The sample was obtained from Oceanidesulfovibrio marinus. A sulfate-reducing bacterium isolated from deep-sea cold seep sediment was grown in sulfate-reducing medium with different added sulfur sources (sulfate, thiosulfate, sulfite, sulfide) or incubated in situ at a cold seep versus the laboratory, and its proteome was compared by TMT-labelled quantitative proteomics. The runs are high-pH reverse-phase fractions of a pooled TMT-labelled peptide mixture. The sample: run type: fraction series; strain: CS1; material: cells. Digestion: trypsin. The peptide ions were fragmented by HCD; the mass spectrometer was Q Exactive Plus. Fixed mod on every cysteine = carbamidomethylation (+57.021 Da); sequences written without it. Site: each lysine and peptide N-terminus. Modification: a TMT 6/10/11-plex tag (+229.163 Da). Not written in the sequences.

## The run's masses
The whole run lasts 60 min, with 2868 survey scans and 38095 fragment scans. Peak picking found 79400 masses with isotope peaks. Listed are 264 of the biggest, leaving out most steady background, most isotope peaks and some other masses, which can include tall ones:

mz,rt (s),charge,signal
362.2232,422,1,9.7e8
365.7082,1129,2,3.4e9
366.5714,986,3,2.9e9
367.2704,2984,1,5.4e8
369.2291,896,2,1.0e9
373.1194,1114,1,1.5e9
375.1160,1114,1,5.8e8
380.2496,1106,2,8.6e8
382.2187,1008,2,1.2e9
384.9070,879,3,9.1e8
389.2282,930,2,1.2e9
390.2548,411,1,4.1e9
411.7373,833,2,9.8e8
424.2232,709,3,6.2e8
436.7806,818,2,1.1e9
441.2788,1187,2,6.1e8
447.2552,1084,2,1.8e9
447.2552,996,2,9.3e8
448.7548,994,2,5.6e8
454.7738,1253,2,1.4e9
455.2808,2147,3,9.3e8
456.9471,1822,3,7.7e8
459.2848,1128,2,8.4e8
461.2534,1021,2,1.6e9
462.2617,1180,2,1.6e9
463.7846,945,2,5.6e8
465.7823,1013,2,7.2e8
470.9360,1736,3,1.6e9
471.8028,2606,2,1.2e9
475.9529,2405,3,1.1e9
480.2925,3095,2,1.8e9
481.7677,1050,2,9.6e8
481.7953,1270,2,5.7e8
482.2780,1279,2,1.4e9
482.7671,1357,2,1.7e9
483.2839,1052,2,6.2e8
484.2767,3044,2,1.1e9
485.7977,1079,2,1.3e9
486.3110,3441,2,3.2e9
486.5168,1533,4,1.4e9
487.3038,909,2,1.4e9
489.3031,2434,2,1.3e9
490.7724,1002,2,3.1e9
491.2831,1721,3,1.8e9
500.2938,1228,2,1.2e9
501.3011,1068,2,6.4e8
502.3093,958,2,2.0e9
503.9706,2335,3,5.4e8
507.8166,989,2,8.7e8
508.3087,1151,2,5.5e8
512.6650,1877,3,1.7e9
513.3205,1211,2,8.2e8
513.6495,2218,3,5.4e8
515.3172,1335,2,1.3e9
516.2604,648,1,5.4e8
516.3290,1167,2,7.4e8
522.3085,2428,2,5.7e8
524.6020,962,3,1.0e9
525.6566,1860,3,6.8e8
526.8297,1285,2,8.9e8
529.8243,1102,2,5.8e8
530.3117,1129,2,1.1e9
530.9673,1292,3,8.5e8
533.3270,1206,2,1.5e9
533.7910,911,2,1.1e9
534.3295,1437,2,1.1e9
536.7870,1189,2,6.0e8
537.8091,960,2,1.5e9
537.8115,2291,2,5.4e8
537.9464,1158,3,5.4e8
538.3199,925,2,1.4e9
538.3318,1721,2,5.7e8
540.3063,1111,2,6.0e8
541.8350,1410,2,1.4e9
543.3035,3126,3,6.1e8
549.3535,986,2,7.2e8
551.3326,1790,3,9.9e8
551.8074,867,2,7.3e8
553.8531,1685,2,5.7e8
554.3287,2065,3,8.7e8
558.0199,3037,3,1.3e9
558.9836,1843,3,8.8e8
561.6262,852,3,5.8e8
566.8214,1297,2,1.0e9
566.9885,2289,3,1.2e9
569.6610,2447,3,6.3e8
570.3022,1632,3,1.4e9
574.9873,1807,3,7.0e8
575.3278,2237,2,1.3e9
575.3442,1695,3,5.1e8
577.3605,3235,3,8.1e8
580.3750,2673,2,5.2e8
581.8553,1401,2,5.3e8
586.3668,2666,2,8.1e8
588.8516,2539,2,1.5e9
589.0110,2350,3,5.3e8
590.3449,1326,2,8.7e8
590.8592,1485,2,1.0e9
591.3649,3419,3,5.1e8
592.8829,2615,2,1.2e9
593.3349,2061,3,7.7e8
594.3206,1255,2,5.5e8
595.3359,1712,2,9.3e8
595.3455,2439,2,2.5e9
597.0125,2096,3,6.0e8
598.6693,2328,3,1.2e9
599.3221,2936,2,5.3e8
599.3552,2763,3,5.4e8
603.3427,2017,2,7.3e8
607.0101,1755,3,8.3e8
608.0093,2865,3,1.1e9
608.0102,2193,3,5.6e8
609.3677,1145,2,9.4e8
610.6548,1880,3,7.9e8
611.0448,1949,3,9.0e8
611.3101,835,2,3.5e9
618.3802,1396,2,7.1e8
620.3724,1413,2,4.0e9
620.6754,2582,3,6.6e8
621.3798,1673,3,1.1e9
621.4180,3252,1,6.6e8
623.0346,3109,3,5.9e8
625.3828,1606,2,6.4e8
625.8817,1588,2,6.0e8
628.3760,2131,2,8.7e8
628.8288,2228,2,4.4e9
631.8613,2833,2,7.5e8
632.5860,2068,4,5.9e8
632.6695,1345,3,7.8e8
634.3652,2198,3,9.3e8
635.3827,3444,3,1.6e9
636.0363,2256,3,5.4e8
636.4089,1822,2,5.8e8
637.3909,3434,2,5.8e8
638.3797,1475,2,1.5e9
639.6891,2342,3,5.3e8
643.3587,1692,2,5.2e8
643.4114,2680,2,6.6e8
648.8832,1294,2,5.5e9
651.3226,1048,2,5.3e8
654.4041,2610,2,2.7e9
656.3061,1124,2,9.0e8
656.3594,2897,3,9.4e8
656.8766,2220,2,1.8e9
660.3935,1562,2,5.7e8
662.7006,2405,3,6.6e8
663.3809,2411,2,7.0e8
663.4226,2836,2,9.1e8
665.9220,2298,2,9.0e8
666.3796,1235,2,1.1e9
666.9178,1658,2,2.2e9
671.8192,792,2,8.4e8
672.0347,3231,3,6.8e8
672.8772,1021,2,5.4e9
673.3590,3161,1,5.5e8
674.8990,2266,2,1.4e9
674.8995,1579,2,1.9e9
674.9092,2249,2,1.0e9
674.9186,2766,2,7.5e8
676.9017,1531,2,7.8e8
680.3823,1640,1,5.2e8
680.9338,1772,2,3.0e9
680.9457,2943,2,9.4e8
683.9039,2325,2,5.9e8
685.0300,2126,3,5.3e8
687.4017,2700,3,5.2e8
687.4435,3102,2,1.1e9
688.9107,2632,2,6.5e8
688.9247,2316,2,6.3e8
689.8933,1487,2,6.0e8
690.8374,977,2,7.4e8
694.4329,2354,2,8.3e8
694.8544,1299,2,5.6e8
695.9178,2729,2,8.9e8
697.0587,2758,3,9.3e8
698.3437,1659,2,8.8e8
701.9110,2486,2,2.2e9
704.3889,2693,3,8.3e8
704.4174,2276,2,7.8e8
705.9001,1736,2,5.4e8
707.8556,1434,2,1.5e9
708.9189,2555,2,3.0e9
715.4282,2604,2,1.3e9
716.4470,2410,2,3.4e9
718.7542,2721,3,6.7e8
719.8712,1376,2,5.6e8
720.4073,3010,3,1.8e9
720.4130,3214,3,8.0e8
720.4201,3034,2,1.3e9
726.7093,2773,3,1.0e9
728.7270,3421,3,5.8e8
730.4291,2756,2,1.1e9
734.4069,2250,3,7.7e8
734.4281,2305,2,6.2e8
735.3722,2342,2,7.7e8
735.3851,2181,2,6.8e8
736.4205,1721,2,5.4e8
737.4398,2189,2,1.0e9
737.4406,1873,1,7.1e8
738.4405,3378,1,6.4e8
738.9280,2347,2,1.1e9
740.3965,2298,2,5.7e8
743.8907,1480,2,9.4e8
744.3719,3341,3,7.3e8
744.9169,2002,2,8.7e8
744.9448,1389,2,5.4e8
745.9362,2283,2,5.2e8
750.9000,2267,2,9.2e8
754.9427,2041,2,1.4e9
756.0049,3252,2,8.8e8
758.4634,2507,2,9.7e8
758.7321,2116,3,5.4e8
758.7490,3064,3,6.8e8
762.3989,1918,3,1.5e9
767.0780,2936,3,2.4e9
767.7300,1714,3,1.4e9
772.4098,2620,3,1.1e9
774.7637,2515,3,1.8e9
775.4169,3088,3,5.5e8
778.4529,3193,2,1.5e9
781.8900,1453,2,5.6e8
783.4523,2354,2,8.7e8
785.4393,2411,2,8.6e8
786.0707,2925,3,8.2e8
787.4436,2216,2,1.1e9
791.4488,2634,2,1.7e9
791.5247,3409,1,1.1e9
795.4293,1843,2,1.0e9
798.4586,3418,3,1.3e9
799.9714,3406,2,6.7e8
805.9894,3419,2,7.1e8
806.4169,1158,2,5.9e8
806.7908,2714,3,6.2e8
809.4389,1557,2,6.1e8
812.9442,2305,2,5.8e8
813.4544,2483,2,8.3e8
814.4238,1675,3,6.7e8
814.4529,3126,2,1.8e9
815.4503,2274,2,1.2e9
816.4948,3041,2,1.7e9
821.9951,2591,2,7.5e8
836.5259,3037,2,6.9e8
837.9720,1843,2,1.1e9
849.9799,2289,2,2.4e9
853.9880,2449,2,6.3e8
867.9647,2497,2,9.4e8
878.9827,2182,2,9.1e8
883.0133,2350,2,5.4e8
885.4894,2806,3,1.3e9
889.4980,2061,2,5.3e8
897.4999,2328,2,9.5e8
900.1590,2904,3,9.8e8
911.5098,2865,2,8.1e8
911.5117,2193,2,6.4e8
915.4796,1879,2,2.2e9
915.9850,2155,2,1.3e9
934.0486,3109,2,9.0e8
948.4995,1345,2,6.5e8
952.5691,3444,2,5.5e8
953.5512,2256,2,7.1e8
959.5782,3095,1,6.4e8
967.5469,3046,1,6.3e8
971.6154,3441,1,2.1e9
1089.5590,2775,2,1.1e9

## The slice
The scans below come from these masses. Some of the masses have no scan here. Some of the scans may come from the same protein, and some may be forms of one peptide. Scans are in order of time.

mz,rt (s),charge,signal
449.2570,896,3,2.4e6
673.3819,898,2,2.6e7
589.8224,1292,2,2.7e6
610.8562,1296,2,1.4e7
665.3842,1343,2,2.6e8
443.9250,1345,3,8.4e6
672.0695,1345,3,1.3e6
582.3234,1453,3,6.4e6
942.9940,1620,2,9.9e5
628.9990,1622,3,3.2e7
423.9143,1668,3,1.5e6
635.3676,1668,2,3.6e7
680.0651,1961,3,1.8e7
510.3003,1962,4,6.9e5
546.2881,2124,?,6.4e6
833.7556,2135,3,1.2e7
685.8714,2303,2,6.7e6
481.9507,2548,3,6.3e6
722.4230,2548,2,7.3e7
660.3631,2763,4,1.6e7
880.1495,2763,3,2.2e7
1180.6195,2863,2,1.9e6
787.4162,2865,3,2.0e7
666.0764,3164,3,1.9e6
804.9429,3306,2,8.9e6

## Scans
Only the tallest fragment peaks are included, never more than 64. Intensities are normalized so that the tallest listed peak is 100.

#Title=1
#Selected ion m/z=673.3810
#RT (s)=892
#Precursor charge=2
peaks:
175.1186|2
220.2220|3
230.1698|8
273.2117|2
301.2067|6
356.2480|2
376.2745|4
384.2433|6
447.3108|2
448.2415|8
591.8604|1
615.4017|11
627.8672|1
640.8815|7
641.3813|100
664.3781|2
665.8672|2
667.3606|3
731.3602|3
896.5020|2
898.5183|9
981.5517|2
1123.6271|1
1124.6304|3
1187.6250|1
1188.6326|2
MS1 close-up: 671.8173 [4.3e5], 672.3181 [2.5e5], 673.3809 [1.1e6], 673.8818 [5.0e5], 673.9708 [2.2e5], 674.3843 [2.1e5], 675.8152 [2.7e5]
Peptide matches:
1. AM(+15.99)PGEPAAK (confidence 99%)
From: Probable periplasmic serine endoprotease DegP-like (DQK91_11640, A0A6P1ZI47)
Fragment ions:
641.3813,precursor-CH4SO++
615.4017,y4
898.5183,y7
230.1698,intact tag
448.2415,b2
301.2067,b1
384.2433,b2-CH4SO
376.2745,y1
731.3602,b5
667.3606,b5-CH4SO
273.2117,a1
664.3781,precursor-H2O++
447.3108,y2
981.5517,y8-CH4SO

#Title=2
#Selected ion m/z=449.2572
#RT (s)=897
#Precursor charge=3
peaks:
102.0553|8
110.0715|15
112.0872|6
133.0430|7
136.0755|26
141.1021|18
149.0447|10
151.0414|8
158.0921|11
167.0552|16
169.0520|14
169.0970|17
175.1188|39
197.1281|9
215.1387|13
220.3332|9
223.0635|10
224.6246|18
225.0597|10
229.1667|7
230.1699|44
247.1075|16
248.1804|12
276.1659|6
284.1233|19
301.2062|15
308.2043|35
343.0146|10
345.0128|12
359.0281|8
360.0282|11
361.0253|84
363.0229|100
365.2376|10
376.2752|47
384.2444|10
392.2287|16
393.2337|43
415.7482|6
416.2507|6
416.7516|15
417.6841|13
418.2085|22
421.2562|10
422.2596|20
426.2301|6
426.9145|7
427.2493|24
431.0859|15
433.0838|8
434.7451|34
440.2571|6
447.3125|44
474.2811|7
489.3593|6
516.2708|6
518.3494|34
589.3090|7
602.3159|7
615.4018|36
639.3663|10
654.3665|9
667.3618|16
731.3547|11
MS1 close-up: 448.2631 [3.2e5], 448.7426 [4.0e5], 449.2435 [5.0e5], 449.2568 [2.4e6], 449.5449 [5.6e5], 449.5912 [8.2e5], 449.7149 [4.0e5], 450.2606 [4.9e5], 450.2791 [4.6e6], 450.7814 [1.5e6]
The same neutral mass as scan 1, in a different charge state and at about the same time. Recurring here: that scan's b1, b5, y1, y2 and y4.
Peptide matches:
1. AM(+15.99)PGEPAAK (confidence 95%)
From: Probable periplasmic serine endoprotease DegP-like (DQK91_11640, A0A6P1ZI47)
Fragment ions:
376.2752,y1
230.1699,intact tag
447.3125,y2
615.4018,y4
308.2043,y4++
518.3494,y3
284.1233,int(PGE)
392.2287,y6-H2O++
667.3618,b5-CH4SO
301.2062,b1
731.3547,b5
384.2444,b2-CH4SO
102.0553,imm E
602.3159,b4

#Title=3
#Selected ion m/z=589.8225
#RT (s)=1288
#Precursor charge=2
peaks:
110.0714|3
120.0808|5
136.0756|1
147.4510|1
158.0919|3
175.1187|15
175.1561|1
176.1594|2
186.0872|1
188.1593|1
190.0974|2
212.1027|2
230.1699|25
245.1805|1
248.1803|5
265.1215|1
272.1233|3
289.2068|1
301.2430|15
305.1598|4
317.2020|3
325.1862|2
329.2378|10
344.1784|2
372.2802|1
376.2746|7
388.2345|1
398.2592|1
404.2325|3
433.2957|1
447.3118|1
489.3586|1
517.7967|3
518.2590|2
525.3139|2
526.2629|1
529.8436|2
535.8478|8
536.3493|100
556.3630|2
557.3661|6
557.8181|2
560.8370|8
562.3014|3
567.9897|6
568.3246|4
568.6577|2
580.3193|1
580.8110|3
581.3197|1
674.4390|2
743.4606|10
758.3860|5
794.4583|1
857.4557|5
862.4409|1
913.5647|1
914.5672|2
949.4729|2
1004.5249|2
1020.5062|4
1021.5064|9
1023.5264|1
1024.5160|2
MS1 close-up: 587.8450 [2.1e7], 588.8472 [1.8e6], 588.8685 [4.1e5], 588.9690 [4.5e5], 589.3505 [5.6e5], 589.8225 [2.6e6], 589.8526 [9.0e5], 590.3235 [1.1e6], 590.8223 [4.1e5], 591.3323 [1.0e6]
Peptide matches:
1. SSGEPAVFR (confidence 99%)
From: PEP-CTERM system TPR-repeat protein PrsT (prsT, A0A6P1ZFK3)
Fragment ions:
230.1699,intact tag
175.1187,y1
758.3860,b6
857.4557,b7
120.0808,imm F
305.1598,y2-NH3
580.8110,precursor-H2O++
158.0919,y1-NH3
317.2020,b1
404.2325,b2
1004.5249,b8
862.4409,y8
289.2068,a1

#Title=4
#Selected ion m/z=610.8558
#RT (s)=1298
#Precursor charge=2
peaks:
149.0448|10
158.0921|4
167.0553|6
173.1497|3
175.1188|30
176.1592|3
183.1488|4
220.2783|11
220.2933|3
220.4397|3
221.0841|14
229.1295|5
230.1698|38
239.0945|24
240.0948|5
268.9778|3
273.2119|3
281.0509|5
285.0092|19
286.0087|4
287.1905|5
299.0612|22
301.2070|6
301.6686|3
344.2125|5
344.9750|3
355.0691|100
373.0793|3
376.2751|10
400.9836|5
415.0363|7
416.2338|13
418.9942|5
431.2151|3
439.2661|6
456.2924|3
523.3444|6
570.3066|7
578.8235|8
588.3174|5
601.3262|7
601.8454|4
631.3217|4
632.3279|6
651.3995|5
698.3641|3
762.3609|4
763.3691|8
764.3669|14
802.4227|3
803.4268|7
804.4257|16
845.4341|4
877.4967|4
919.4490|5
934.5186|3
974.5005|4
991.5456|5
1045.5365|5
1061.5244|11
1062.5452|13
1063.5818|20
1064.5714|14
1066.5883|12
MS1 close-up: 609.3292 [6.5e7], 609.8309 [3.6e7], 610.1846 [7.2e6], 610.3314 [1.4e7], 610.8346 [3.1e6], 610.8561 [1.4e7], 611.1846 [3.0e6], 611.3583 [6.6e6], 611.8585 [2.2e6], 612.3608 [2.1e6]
Peptide matches:
1. GGPEQFK (confidence 90%)
From: Helix-turn-helix domain-containing protein (E8L03_17945, A0ABX6NJ62)
Fragment ions:
230.1698,intact tag
376.2751,y1
570.3066,b4
523.3444,y2
287.1905,b1
344.2125,b2
651.3995,y3
845.4341,b6
601.8454,precursor-H2O++
877.4967,y5
698.3641,b5
934.5186,y6
Likely also present: ADGGTMPLAR (2+), giving y1 175.1188, b2 416.2338, y4 456.2924, b5 631.3217, b6 762.3609, y8 802.4227

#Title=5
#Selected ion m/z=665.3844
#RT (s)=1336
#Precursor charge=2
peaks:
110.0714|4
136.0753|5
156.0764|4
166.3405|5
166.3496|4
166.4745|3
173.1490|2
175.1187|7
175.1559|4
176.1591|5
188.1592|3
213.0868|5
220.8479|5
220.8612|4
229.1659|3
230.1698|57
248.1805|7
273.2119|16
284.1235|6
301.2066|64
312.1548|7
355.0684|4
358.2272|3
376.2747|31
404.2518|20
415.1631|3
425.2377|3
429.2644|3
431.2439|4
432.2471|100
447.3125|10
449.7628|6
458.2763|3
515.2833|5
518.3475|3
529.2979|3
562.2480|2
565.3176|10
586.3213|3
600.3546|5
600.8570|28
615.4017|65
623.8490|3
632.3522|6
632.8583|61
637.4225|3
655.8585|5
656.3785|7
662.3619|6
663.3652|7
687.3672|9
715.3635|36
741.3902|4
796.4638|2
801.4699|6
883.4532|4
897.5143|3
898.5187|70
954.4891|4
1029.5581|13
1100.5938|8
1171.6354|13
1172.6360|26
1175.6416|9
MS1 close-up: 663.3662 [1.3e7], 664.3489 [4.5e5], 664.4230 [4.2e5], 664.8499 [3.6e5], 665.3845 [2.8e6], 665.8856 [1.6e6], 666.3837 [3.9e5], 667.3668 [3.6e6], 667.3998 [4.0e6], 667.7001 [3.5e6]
Relative to scan 1, this peptide measures about 15.99 Da lighter. The peaks in common include that scan's b1, y1, y2, y4 and y7. Shifted by that mass: that scan's b2 to 432.2471, b5 to 715.3635.
Peptide matches:
1. AMPGEPAAK (confidence 99%)
From: Probable periplasmic serine endoprotease DegP-like (DQK91_11640, A0A6P1ZI47)
Fragment ions:
432.2471,b2
898.5187,y7
615.4017,y4
301.2066,b1
230.1698,intact tag
715.3635,b5
376.2747,y1
404.2518,a2
273.2119,a1
1029.5581,y8
447.3125,y2
687.3672,a5
656.3785,precursor-H2O++
801.4699,y6
449.7628,y7++
284.1235,int(PGE)
515.2833,y8++
883.4532,b7
954.4891,b8
586.3213,b4
529.2979,b3
415.1631,int(MPGE)
518.3475,y3

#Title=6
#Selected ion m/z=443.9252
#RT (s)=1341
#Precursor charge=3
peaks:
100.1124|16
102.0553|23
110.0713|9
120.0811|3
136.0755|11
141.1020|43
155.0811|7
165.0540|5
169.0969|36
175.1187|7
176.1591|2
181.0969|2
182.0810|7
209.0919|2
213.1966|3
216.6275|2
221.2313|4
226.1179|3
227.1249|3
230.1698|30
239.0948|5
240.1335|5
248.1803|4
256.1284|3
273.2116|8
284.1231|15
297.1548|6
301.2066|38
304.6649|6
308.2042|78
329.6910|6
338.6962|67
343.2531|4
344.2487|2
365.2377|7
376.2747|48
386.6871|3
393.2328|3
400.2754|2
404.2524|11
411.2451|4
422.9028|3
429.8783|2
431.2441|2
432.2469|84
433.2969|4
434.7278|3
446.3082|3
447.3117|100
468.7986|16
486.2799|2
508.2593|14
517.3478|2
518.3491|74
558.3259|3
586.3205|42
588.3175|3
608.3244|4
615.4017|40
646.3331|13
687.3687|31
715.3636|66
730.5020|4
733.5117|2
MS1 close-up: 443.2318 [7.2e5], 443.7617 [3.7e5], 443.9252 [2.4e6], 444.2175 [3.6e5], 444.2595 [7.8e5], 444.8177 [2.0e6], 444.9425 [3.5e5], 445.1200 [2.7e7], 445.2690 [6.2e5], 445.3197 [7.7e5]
The same neutral mass as scan 5, in a different charge state and at about the same time. Recurring here: that scan's b1, b2, b4, b5, y1, y2, y3 and y4.
Peptide matches:
1. AMPGEPAAK (confidence 99%)
From: Probable periplasmic serine endoprotease DegP-like (DQK91_11640, A0A6P1ZI47)
Fragment ions:
447.3117,y2
432.2469,b2
308.2042,y4++
518.3491,y3
715.3636,b5
376.2747,y1
141.1020,int(PA-CO)
586.3205,b4
615.4017,y4
301.2066,b1
169.0969,int(PA)
687.3687,a5
230.1698,intact tag
102.0553,imm E
284.1231,int(PGE)
404.2524,a2
273.2116,a1
155.0811,int(PG)
240.1335,int(PAA)
558.3259,a4

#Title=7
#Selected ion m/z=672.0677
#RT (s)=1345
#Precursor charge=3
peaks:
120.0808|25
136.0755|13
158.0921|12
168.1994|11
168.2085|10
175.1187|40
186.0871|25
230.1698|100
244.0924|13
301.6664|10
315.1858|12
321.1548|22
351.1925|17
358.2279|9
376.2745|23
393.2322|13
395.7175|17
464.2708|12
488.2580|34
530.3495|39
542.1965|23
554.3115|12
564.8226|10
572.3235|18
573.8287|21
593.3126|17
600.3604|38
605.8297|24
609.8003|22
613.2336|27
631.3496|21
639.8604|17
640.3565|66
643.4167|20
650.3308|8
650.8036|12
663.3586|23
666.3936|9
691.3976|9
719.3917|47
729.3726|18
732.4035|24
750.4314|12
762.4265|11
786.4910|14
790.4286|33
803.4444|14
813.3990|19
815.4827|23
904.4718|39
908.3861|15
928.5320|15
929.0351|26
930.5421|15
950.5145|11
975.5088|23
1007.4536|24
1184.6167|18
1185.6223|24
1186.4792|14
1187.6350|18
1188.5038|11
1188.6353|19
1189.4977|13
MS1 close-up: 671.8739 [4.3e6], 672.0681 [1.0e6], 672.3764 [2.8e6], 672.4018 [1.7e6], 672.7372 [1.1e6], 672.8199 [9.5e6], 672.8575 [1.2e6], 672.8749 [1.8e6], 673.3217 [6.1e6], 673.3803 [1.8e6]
Peptide matches:
1. QAANDLKPAAEAK (confidence 90%)
From: SPOR domain-containing protein (DQK91_08270, A0A6P1ZHC5)
Fragment ions:
230.1698,intact tag
600.3604,b7++
815.4827,y6
376.2745,y1
643.4167,y8++
729.3726,b5
358.2279,b1
666.3936,precursor-NH3+++
Likely also present: YAEGYPGK (2+), giving b2 464.2708, y3 530.3495, b3 593.3126, b4 650.3308, y5 750.4314, b5 813.3990, y7 950.5145

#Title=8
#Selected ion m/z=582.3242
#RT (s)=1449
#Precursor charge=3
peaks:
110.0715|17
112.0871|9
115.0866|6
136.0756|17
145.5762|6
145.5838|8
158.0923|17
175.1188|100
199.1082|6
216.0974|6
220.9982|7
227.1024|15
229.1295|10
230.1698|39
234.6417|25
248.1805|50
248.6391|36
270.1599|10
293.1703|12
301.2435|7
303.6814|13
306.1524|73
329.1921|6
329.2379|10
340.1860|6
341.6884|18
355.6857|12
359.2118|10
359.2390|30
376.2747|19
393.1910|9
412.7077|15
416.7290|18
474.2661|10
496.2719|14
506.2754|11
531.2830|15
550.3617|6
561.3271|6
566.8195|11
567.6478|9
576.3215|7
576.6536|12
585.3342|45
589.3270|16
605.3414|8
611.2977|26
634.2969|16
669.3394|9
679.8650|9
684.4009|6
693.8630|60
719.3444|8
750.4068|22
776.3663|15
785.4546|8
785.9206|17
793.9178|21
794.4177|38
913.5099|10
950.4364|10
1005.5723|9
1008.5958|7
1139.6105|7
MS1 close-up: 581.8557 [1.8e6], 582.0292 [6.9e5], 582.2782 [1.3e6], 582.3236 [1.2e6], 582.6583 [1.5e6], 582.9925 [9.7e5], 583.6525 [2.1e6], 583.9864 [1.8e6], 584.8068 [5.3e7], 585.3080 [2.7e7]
Peptide matches:
1. GYRPEQTVPELAR (confidence 99%)
From: SPOR domain-containing protein (DQK91_08270, A0A6P1ZHC5)
Fragment ions:
175.1188,y1
693.8630,b10++
585.3342,y5
230.1698,intact tag
359.2390,y3
750.4068,b11++
416.7290,b5++
136.0756,imm Y
785.9206,b12++
158.0923,y1-NH3
589.3270,b3-NH3
531.2830,b7++
303.6814,b3++
576.6536,precursor-NH3+++
293.1703,y5++
229.1295,y2-NH3
913.5099,y8
112.0871,imm R-NH3
785.4546,y7
1139.6105,y10
576.3215,precursor-H2O+++
340.1860,int(PEL)
684.4009,y6

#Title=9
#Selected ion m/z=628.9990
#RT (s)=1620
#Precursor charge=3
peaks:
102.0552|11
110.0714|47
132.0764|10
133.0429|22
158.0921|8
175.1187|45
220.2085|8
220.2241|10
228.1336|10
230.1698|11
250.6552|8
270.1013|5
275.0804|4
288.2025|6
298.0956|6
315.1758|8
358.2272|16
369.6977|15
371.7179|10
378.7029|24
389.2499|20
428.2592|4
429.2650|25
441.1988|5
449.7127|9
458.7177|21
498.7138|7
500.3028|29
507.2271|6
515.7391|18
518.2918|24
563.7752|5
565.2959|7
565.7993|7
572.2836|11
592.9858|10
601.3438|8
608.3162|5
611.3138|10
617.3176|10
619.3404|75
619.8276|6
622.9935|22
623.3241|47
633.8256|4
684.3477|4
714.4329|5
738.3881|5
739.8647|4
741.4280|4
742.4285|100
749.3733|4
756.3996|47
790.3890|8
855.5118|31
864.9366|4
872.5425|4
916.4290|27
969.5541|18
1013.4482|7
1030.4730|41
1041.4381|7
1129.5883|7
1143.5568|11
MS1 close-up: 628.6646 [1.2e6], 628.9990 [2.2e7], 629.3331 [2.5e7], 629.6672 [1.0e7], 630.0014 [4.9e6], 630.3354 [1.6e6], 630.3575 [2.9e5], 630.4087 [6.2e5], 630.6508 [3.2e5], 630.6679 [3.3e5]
Peptide matches:
1. QAAELLNCHTETLR (confidence 99%)
From: Helix-turn-helix domain-containing protein (E8L03_17945, A0ABX6NJ62)
Fragment ions:
742.4285,b5
619.3404,y5
756.3996,y6
623.3241,precursor-NH3+++
110.0714,imm H
175.1187,y1
1030.4730,y8
855.5118,b6
500.3028,b3
916.4290,y7
429.2650,b2
378.7029,y6++
518.2918,y4
133.0429,imm C(cam)
622.9935,precursor-H2O+++
458.7177,y7++
389.2499,y3
515.7391,y8++
969.5541,b7
358.2272,b1
369.6977,y6-H2O++
230.1698,intact tag
572.2836,y9++
102.0552,imm E
1143.5568,y9
228.1336,int(LN)
449.7127,y7-H2O++
158.0921,y1-NH3
790.3890,b12-H2O++
1013.4482,y8-NH3
1129.5883,b8
288.2025,y2
507.2271,y8-NH3++
298.0956,int(CH)
714.4329,a5
270.1013,int(CH-CO)
738.3881,y6-H2O
684.3477,b10++
633.8256,b9++
739.8647,b11-H2O++
275.0804,int(NC)

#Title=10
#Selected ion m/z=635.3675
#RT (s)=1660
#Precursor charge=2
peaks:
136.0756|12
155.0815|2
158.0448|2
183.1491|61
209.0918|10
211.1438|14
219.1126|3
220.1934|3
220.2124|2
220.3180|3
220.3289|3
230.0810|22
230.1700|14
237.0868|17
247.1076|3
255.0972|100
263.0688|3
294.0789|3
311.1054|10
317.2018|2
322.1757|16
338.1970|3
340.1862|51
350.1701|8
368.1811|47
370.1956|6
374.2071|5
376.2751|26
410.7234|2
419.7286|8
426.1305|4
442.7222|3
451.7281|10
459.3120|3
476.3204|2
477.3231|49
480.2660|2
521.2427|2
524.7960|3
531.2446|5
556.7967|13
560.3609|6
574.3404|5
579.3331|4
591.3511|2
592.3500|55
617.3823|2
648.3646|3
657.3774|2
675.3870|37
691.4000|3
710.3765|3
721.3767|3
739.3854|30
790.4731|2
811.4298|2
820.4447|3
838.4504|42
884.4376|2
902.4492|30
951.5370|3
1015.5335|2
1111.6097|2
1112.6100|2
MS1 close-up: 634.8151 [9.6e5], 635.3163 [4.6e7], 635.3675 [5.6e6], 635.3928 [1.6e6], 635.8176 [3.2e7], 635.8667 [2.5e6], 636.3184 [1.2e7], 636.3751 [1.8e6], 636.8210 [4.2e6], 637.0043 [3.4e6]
Peptide matches:
1. SYVMPSK (confidence 90%)
From: SPOR domain-containing protein (DQK91_08270, A0A6P1ZHC5)
Fragment ions:
376.2751,y1
230.1700,intact tag
136.0756,imm Y
560.3609,y3
579.3331,b3
710.3765,b4
691.4000,y4
317.2018,b1
480.2660,b2
790.4731,y5

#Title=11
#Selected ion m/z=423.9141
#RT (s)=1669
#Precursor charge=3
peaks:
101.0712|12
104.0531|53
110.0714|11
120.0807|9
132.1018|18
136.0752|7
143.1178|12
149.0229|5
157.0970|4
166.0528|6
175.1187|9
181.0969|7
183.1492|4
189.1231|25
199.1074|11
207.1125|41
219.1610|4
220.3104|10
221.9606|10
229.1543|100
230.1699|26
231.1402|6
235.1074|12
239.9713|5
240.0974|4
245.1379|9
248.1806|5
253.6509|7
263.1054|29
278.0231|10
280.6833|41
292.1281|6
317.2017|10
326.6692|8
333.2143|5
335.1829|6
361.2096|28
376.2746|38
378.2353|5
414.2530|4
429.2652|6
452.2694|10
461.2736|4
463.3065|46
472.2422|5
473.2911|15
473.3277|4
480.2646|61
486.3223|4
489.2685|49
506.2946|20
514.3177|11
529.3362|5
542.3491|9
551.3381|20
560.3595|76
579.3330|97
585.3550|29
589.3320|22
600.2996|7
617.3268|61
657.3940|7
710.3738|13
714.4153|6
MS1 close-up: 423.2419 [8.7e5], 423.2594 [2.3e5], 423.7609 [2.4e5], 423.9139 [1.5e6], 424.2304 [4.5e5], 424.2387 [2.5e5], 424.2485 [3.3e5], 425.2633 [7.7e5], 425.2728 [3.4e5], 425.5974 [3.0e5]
The same neutral mass as scan 10, at another charge and at about the same time. Shared peaks include that scan's b1, b2, b3, b4, y1 and y3.
Peptide matches:
1. SYVMPSK (confidence 99%)
From: SPOR domain-containing protein (DQK91_08270, A0A6P1ZHC5)
Fragment ions:
579.3330,b3
560.3595,y3
480.2646,b2
104.0531,imm M
463.3065,y2
280.6833,y3++
376.2746,y1
230.1699,intact tag
551.3381,a3
710.3738,b4
452.2694,a2
317.2017,b1
542.3491,y3-H2O
136.0752,imm Y
231.1402,y4+++

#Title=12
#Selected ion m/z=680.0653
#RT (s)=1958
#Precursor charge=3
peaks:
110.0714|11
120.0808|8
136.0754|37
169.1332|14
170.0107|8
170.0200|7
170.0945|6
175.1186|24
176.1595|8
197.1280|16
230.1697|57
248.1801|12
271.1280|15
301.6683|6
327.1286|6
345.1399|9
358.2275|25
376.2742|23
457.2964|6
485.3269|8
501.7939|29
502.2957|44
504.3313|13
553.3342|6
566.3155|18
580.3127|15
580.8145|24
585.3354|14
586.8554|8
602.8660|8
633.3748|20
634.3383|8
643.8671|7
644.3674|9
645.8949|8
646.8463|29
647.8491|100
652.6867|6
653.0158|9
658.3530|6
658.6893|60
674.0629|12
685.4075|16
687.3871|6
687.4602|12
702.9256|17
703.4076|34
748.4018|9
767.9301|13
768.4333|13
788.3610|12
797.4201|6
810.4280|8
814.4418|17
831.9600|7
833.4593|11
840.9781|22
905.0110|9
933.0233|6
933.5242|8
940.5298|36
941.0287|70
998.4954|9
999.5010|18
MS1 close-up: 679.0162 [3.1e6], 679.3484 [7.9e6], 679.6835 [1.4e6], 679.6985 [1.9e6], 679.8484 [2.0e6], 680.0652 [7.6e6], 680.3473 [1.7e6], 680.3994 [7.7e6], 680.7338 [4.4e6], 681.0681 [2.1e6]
Peptide matches:
1. QFESIVKDEGAK (confidence 99%)
From: Probable periplasmic serine endoprotease DegP-like (DQK91_11640, A0A6P1ZI47)
Fragment ions:
230.1697,intact tag
703.4076,b8++
358.2275,b1
376.2742,y1
840.9781,y11++
633.3748,y4
702.9256,y9++
768.4333,b9++ isotope
504.3313,y3
767.9301,b9++
674.0629,precursor-H2O+++
748.4018,y5
933.5242,b6
645.8949,b7++
634.3383,b3
602.8660,y7++
120.0808,imm F
831.9600,b11++
553.3342,y6++

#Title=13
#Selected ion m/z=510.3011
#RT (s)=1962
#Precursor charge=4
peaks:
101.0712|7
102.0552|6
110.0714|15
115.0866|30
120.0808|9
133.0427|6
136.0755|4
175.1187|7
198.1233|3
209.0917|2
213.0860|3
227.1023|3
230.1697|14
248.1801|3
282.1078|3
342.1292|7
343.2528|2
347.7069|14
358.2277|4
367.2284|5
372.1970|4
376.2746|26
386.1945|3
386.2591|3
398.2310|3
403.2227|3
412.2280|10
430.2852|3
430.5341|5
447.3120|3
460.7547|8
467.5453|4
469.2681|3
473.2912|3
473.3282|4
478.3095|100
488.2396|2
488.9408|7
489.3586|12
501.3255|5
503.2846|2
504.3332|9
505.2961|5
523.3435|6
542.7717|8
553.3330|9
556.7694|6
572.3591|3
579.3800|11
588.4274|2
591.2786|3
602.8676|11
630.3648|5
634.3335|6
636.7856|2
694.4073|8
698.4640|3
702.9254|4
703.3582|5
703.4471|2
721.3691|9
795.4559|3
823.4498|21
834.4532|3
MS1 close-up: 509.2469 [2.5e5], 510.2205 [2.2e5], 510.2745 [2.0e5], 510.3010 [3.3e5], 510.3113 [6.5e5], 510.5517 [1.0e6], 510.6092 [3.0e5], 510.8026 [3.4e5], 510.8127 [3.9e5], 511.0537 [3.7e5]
Same neutral mass as scan 12, at another charge and at about the same time. Recurring here: that scan's b1, b3, y1, y3, y6++, y7++ and y9++.
Peptide matches:
1. QFESIVKDEGAK (confidence 99%)
From: Probable periplasmic serine endoprotease DegP-like (DQK91_11640, A0A6P1ZI47)
Fragment ions:
376.2746,y1
823.4498,b11-NH3++
230.1697,intact tag
602.8676,y7++
504.3332,y3
553.3330,y6++
721.3691,b4
120.0808,imm F
694.4073,b8-H2O++
101.0712,imm Q
634.3335,b3
102.0552,imm E
703.3582,b4-H2O
505.2961,b2
358.2277,b1
702.9254,y9++
430.2852,y2-NH3
834.4532,b5
447.3120,y2
572.3591,int(VKD)

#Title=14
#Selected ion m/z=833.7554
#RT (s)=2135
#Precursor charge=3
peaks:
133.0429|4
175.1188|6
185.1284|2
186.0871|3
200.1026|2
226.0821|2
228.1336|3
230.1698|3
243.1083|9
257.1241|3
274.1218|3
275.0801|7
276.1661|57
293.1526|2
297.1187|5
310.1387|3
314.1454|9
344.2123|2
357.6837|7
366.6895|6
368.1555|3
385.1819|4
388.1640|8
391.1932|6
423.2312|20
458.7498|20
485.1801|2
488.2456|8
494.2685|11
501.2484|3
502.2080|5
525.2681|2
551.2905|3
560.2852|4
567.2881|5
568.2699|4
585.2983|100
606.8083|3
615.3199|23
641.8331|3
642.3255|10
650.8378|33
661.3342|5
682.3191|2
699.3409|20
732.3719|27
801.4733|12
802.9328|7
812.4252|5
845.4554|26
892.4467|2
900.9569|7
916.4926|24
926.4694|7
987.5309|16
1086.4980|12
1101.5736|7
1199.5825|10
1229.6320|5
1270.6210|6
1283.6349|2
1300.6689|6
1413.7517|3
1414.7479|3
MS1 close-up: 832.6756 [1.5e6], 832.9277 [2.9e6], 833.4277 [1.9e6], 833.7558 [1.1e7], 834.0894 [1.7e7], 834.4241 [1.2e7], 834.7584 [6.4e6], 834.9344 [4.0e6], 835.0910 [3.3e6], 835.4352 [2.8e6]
Peptide matches:
1. NSETALAANQALCNLNPPDTR (confidence 99%)
From: PEP-CTERM system TPR-repeat protein PrsT (prsT, A0A6P1ZFK3)
Fragment ions:
585.2983,y5
276.1661,y2
732.3719,b5
845.4554,b6
916.4926,b7
699.3409,y6
987.5309,b8
1086.4980,y9
1199.5825,y10
314.1454,int(ANQ)
243.1083,int(NQ)
488.2456,y4
388.1640,int(LCN)
275.0801,int(CN)
926.4694,y8
1101.5736,b9
1270.6210,y11
175.1188,y1
391.1932,y3
1300.6689,b11
1229.6320,b10
812.4252,y7
661.3342,b4
502.2080,int(CNLN)
567.2881,y5-H2O
385.1819,int(AANQ)
568.2699,y5-NH3
560.2852,b3
133.0429,imm C(cam)
1414.7479,b12 isotope
228.1336,int(NL)
257.1241,int(AAN)
1413.7517,b12
274.1218,int(LC)
186.0871,int(AN)
501.2484,int(LCNL)
310.1387,int(PPD)
230.1698,intact tag
682.3191,y6-NH3
293.1526,y5++
185.1284,int(AL)
1283.6349,b11-NH3
344.2123,b1
200.1026,int(QA)

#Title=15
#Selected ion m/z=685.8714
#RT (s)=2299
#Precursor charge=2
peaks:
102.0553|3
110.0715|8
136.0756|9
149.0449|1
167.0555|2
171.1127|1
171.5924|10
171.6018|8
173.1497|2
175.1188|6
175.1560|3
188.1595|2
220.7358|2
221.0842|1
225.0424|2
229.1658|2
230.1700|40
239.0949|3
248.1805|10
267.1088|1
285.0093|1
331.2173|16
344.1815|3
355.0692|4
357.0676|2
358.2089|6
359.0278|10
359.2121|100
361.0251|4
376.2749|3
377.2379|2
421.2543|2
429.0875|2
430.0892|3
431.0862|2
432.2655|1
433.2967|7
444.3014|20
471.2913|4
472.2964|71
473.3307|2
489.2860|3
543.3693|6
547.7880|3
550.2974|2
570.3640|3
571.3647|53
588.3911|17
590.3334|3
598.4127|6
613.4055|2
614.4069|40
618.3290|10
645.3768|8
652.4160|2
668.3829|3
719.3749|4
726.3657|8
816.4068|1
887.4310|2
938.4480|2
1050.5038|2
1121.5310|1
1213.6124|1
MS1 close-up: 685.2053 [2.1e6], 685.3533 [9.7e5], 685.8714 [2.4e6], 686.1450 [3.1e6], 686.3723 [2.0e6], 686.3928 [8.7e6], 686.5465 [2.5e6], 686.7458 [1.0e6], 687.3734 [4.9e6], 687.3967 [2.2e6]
Peptide matches:
1. FSFDPDGK (confidence 35%)
From: PAS domain-containing protein (E8L03_18510, A0ABX6NJG5), if the peptide is right
Fragment ions:
230.1700,intact tag
645.3768,y4
726.3657,b4
433.2967,y2
376.2749,y1
938.4480,b6
377.2379,b1

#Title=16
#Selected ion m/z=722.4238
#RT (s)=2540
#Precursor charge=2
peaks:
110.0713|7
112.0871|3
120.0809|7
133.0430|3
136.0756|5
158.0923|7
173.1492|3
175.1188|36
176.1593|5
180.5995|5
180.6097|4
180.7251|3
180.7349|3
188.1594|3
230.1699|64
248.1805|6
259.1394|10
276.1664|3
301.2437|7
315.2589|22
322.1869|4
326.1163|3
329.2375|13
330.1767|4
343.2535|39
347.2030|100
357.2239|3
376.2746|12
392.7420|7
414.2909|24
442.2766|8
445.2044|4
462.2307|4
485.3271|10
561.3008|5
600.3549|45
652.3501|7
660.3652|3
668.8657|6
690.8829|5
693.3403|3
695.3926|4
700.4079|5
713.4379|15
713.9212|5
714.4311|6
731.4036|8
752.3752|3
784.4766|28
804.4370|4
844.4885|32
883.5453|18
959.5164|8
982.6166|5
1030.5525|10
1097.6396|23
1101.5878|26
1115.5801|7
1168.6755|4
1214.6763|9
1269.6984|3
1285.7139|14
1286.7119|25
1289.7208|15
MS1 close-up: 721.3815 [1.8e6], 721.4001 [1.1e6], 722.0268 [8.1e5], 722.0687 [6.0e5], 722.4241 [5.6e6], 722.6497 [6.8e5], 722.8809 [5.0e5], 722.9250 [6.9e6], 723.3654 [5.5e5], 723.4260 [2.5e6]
Peptide matches:
1. LAADLAVVDATR (confidence 99%)
From: DUF362 domain-containing protein (E8L03_17335, A0ABX6NIU5)
Fragment ions:
347.2030,y3
230.1699,intact tag
600.3549,b4
343.2535,b1
175.1188,y1
844.4885,y8
784.4766,b6
1101.5878,y11
414.2909,b2
1097.6396,b9
315.2589,a1
883.5453,b7
713.4379,b5
485.3271,b3
1030.5525,y10
259.1394,y2-NH3
959.5164,y9
731.4036,y7
158.0923,y1-NH3
982.6166,b8
561.3008,y5
1168.6755,b10
330.1767,y3-NH3
445.2044,y4-NH3
462.2307,y4
276.1664,y2
660.3652,y6
112.0871,imm R-NH3

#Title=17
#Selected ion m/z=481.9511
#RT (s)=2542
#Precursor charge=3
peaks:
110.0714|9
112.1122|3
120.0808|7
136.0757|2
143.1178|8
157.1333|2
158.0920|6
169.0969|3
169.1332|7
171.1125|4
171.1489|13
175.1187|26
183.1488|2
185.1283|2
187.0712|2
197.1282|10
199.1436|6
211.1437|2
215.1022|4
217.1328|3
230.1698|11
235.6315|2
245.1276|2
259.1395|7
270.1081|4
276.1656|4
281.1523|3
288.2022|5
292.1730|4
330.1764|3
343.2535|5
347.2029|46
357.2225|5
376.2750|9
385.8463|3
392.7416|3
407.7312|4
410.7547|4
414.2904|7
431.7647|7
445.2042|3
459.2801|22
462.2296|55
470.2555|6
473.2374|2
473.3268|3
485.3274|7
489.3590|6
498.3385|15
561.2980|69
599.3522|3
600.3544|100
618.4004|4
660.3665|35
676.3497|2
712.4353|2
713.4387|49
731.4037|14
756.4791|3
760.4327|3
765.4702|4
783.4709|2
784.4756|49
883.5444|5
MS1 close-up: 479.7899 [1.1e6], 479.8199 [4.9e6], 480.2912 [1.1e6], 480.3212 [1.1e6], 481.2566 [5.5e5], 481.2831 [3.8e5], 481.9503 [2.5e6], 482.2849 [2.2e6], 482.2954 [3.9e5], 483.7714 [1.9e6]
The same neutral mass as scan 16, in a different charge state and at about the same time. Recurring here: scan 16's b7, y1, y2, y3, y4, y5, y6 and y7.
Peptide matches:
1. LAADLAVVDATR (confidence 99%)
From: DUF362 domain-containing protein (E8L03_17335, A0ABX6NIU5)
Fragment ions:
600.3544,b4
561.2980,y5
462.2296,y4
713.4387,b5
784.4756,b6
347.2029,y3
660.3665,y6
175.1187,y1
731.4037,y7
171.1489,int(VV-CO)
230.1698,intact tag
143.1178,int(AV-CO)
485.3274,b3
414.2904,b2
259.1395,y2-NH3
158.0920,y1-NH3
199.1436,int(VV)
883.5444,b7
343.2535,b1
171.1125,int(AV)
276.1656,y2
215.1022,int(VD)
445.2042,y4-NH3
756.4791,a6
281.1523,y5++
330.1764,y3-NH3
187.0712,int(AD)
185.1283,int(LA)
157.1333,int(LA-CO)

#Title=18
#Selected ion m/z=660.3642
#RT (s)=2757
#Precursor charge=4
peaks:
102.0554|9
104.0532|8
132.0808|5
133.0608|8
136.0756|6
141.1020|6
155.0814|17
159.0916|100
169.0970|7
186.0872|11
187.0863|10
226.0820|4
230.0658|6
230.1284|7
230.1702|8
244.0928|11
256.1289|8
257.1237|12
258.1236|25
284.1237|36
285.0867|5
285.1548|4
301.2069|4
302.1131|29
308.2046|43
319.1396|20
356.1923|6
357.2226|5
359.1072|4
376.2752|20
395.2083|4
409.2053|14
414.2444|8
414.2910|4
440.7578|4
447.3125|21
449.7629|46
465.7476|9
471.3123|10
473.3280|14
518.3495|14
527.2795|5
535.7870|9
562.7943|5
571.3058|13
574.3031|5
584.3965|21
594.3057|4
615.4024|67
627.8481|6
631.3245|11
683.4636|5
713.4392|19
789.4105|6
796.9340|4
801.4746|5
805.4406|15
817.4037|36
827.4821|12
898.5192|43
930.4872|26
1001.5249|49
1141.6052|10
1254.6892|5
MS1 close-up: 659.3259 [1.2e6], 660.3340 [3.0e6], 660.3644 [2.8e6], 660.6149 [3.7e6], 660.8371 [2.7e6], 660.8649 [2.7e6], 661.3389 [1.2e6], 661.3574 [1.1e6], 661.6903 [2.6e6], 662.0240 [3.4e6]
Compared with scan 5, the neutral mass is about 1308.67 Da heavier. Recurring here: that scan's b1, y1, y2, y3, y4 and y7++.
Peptide matches:
1. ALGLENAN(+0.98)GALVANAMPGEPAAK (confidence 95%)
From: Probable periplasmic serine endoprotease DegP-like (DQK91_11640, A0A6P1ZI47)
Fragment ions:
615.4024,y4
449.7629,y7++
898.5192,b7
308.2046,y4++
284.1237,int(PGE)
447.3125,y2
584.3965,b4
376.2752,y1
713.4392,b5
518.3495,y3
827.4821,b6
257.1237,int(ANA)
244.0928,int(AN(+0.98)G)
1141.6052,b10
471.3123,b3
102.0554,imm E
104.0532,imm M
230.1702,intact tag
356.1923,int(VANA)
1254.6892,b11
440.7578,y7-H2O++
301.2069,b1
285.1548,int(VAN)
414.2910,b2

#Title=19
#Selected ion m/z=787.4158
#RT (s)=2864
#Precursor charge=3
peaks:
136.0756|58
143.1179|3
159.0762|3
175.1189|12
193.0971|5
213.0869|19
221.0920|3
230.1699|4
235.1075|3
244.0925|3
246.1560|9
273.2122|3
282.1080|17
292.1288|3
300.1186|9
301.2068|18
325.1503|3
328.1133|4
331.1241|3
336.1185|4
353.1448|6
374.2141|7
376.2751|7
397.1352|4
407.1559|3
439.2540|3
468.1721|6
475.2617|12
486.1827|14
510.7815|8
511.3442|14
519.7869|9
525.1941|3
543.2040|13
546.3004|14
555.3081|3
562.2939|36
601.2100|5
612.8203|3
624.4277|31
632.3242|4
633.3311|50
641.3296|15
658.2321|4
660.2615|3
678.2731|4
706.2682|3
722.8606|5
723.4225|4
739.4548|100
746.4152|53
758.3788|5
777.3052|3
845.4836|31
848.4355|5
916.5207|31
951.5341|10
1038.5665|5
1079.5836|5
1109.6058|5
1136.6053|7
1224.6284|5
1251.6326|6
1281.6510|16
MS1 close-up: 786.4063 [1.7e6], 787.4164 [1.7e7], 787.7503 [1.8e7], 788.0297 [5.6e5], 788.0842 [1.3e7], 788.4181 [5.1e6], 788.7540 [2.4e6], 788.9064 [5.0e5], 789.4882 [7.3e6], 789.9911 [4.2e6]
Peptide matches:
1. APLLDPDSADGYAVLASTQAR (confidence 99%)
From: PEP-CTERM system TPR-repeat protein PrsT (prsT, A0A6P1ZFK3)
Fragment ions:
739.4548,b5
136.0756,imm Y
746.4152,y7
633.3311,y6
562.2939,y5
624.4277,b4
845.4836,y8
916.5207,y9
213.0869,int(DP)
301.2068,b1
282.1080,int(PDS-H2O)
1281.6510,b11
486.1827,int(PDSAD)
511.3442,b3
543.2040,int(PDSADG)
475.2617,y4
175.1189,y1
951.5341,b7
300.1186,int(PDS)
246.1560,y2
374.2141,y3
1136.6053,y11
1251.6326,y12
1079.5836,y10
193.0971,int(GY-CO)
1224.6284,b10
1038.5665,b8
1109.6058,b9
230.1699,intact tag
328.1133,int(DPD)
336.1185,int(DGY)
292.1288,int(GYA)
221.0920,int(GY)
331.1241,int(SADG)
235.1075,int(YA)
159.0762,int(SA)
244.0925,int(ADG)
439.2540,int(PLLD)
407.1559,int(ADGY)
273.2122,a1

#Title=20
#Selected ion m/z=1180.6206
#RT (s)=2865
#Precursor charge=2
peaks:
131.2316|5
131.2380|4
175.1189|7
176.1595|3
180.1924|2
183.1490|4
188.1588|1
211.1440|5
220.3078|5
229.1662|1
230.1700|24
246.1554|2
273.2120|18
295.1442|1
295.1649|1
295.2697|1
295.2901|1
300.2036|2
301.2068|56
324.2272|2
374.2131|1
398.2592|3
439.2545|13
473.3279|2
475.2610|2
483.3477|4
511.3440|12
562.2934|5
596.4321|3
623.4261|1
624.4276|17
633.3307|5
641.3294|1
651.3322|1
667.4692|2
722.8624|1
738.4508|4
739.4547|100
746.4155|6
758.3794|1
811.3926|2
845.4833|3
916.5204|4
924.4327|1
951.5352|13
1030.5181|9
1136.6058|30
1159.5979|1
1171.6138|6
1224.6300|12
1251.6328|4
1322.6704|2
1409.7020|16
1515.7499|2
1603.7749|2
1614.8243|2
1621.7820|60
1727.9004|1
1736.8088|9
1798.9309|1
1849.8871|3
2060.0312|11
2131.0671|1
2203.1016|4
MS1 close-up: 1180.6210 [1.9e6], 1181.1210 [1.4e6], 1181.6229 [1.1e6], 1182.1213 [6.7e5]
Same neutral mass as scan 19, at another charge and at about the same time. Shared peaks include scan 19's y4, y5, y6, y7, y8, y9, y11 and y12.
Peptide matches:
1. APLLDPDSADGYAVLASTQAR (confidence 99%)
From: PEP-CTERM system TPR-repeat protein PrsT (prsT, A0A6P1ZFK3)
Fragment ions:
739.4547,b5
1621.7820,y16
301.2068,b1
1136.6058,y11
230.1700,intact tag
273.2120,a1
624.4276,b4
1409.7020,y14
439.2545,int(PLLD)
951.5352,b7
1224.6300,b10
511.3440,b3
2060.0312,y20
1030.5181,y20++
1736.8088,y17
175.1189,y1
746.4155,y7
1171.6138,precursor-H2O++
633.3307,y6
211.1440,int(PL)
562.2934,y5
183.1490,int(PL-CO)
1251.6328,y12
483.3477,a3
916.5204,y9
845.4833,y8
596.4321,a4
1849.8871,y18
398.2592,b2
1614.8243,b14
324.2272,int(PLL)
1322.6704,y13
475.2610,y4
246.1554,y2
1603.7749,y16-H2O
811.3926,y16++
1515.7499,b13
374.2131,y3
651.3322,int(PLLDPD)
1727.9004,b15
1798.9309,b16

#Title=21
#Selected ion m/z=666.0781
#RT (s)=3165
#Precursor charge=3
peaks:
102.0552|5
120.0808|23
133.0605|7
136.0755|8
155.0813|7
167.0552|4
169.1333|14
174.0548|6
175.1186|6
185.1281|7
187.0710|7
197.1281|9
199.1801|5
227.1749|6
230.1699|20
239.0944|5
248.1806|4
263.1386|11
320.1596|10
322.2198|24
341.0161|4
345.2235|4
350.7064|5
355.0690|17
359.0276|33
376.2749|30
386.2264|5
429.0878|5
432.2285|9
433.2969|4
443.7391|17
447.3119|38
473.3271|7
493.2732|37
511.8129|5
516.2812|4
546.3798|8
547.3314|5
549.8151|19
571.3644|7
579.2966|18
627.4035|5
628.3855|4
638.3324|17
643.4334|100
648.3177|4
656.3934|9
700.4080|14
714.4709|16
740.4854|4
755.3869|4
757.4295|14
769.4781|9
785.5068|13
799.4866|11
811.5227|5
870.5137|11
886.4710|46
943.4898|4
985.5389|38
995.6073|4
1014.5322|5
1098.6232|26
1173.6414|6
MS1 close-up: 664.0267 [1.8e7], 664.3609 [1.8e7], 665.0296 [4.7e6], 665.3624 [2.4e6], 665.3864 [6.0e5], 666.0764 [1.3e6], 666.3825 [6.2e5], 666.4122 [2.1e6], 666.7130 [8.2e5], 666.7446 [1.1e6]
Peptide matches:
1. EVLEADVLIAAPVAK (confidence 99%)
From: DUF362 domain-containing protein (E8L03_17335, A0ABX6NIU5)
Fragment ions:
643.4334,y4
886.4710,b6
985.5389,b7
447.3119,y2
376.2749,y1
1098.6232,b8
322.2198,y4++
230.1699,intact tag
714.4709,y5
169.1333,int(PV-CO)
700.4080,b4
785.5068,y6
197.1281,int(PV)
546.3798,y3
187.0710,int(AD)
571.3644,b3
185.1281,int(IA)
227.1749,int(LI)
102.0552,imm E
199.1801,int(LI-CO)

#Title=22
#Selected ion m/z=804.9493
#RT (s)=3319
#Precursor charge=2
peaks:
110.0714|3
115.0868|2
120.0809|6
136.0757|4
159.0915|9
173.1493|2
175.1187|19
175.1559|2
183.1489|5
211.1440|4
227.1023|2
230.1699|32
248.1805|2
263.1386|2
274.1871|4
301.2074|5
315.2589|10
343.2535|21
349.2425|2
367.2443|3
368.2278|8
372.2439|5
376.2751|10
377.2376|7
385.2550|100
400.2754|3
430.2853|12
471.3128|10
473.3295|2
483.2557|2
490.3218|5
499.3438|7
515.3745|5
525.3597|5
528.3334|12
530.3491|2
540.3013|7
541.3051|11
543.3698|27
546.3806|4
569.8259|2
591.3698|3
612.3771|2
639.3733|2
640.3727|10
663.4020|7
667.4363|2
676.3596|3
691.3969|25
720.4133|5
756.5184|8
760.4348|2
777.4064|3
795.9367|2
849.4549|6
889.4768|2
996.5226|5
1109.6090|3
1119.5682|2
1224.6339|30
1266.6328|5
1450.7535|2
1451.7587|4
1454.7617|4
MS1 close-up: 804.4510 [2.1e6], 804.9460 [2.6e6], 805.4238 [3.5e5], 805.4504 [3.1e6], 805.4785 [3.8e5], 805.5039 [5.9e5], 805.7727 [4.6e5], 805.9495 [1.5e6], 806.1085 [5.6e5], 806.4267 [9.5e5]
Peptide matches:
1. IFTEEFLDPIR (confidence 99%)
From: PAS domain-containing protein (E8L03_18510, A0ABX6NJG5)
Fragment ions:
385.2550,y3
230.1699,intact tag
1224.6339,b8
343.2535,b1
175.1187,y1
315.2589,a1
368.2278,y3-NH3
849.4549,b5
120.0809,imm F
1266.6328,y10
490.3218,b2
183.1489,int(PI-CO)
996.5226,b6
720.4133,b4
211.1440,int(PI)
367.2443,y3-H2O
591.3698,b3
1109.6090,b7
1119.5682,y9
795.9367,precursor-H2O++
760.4348,y6
483.2557,y4-NH3
889.4768,y7

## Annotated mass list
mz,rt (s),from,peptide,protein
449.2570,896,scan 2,AM(+15.99)PGEPAAK,Probable periplasmic serine endoprotease DegP-like (A0A6P1ZI47)
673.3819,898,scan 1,AM(+15.99)PGEPAAK,Probable periplasmic serine endoprotease DegP-like (A0A6P1ZI47)
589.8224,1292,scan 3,SSGEPAVFR,prsT
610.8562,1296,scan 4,GGPEQFK,Helix-turn-helix domain-containing protein (A0ABX6NJ62)
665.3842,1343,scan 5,AMPGEPAAK,Probable periplasmic serine endoprotease DegP-like (A0A6P1ZI47)
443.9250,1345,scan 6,AMPGEPAAK,Probable periplasmic serine endoprotease DegP-like (A0A6P1ZI47)
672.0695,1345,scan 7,QAANDLKPAAEAK,SPOR domain-containing protein (A0A6P1ZHC5)
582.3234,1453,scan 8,GYRPEQTVPELAR,SPOR domain-containing protein (A0A6P1ZHC5)
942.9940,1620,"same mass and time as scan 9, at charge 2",QAAELLNCHTETLR,Helix-turn-helix domain-containing protein (A0ABX6NJ62)
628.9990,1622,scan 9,QAAELLNCHTETLR,Helix-turn-helix domain-containing protein (A0ABX6NJ62)
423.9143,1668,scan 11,SYVMPSK,SPOR domain-containing protein (A0A6P1ZHC5)
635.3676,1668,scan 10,SYVMPSK,SPOR domain-containing protein (A0A6P1ZHC5)
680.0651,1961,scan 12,QFESIVKDEGAK,Probable periplasmic serine endoprotease DegP-like (A0A6P1ZI47)
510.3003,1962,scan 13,QFESIVKDEGAK,Probable periplasmic serine endoprotease DegP-like (A0A6P1ZI47)
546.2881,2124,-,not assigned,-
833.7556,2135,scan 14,NSETALAANQALCNLNPPDTR,prsT
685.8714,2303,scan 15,FSFDPDGK (only a guess),"PAS domain-containing protein (A0ABX6NJG5), if the peptide is right"
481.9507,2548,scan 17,LAADLAVVDATR,DUF362 domain-containing protein (A0ABX6NIU5)
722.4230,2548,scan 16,LAADLAVVDATR,DUF362 domain-containing protein (A0ABX6NIU5)
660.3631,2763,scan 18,ALGLENAN(+0.98)GALVANAMPGEPAAK,Probable periplasmic serine endoprotease DegP-like (A0A6P1ZI47)
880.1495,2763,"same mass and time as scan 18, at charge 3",ALGLENAN(+0.98)GALVANAMPGEPAAK,Probable periplasmic serine endoprotease DegP-like (A0A6P1ZI47)
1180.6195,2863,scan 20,APLLDPDSADGYAVLASTQAR,prsT
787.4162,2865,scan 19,APLLDPDSADGYAVLASTQAR,prsT
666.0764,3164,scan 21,EVLEADVLIAAPVAK,DUF362 domain-containing protein (A0ABX6NIU5)
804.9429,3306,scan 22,IFTEEFLDPIR,PAS domain-containing protein (A0ABX6NJG5)

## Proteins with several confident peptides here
- Scans 1, 2, 5, 6, 12, 13 and 18: 3 peptides of Probable periplasmic serine endoprotease DegP-like (DQK91_11640, A0A6P1ZI47). These scans cover residues 283-305 and 442-453 of its 476 residues.
- Scans 3, 14, 19 and 20: 3 peptides of PEP-CTERM system TPR-repeat protein PrsT (prsT, A0A6P1ZFK3). These scans cover residues 288-308, 640-648 and 736-756 of its 966 residues.
- Scans 4 and 9: 2 peptides of Helix-turn-helix domain-containing protein (E8L03_17945, A0ABX6NJ62). These scans cover residues 11-24 and 79-85 of its 88 residues.
- Scans 7, 8, 10 and 11: 3 peptides of SPOR domain-containing protein (DQK91_08270, A0A6P1ZHC5). These scans cover residues 52-64, 100-112 and 234-240 of its 283 residues.
- Scans 16, 17 and 21: 2 peptides of DUF362 domain-containing protein (E8L03_17335, A0ABX6NIU5). These scans cover residues 171-185 and 226-237 of its 311 residues.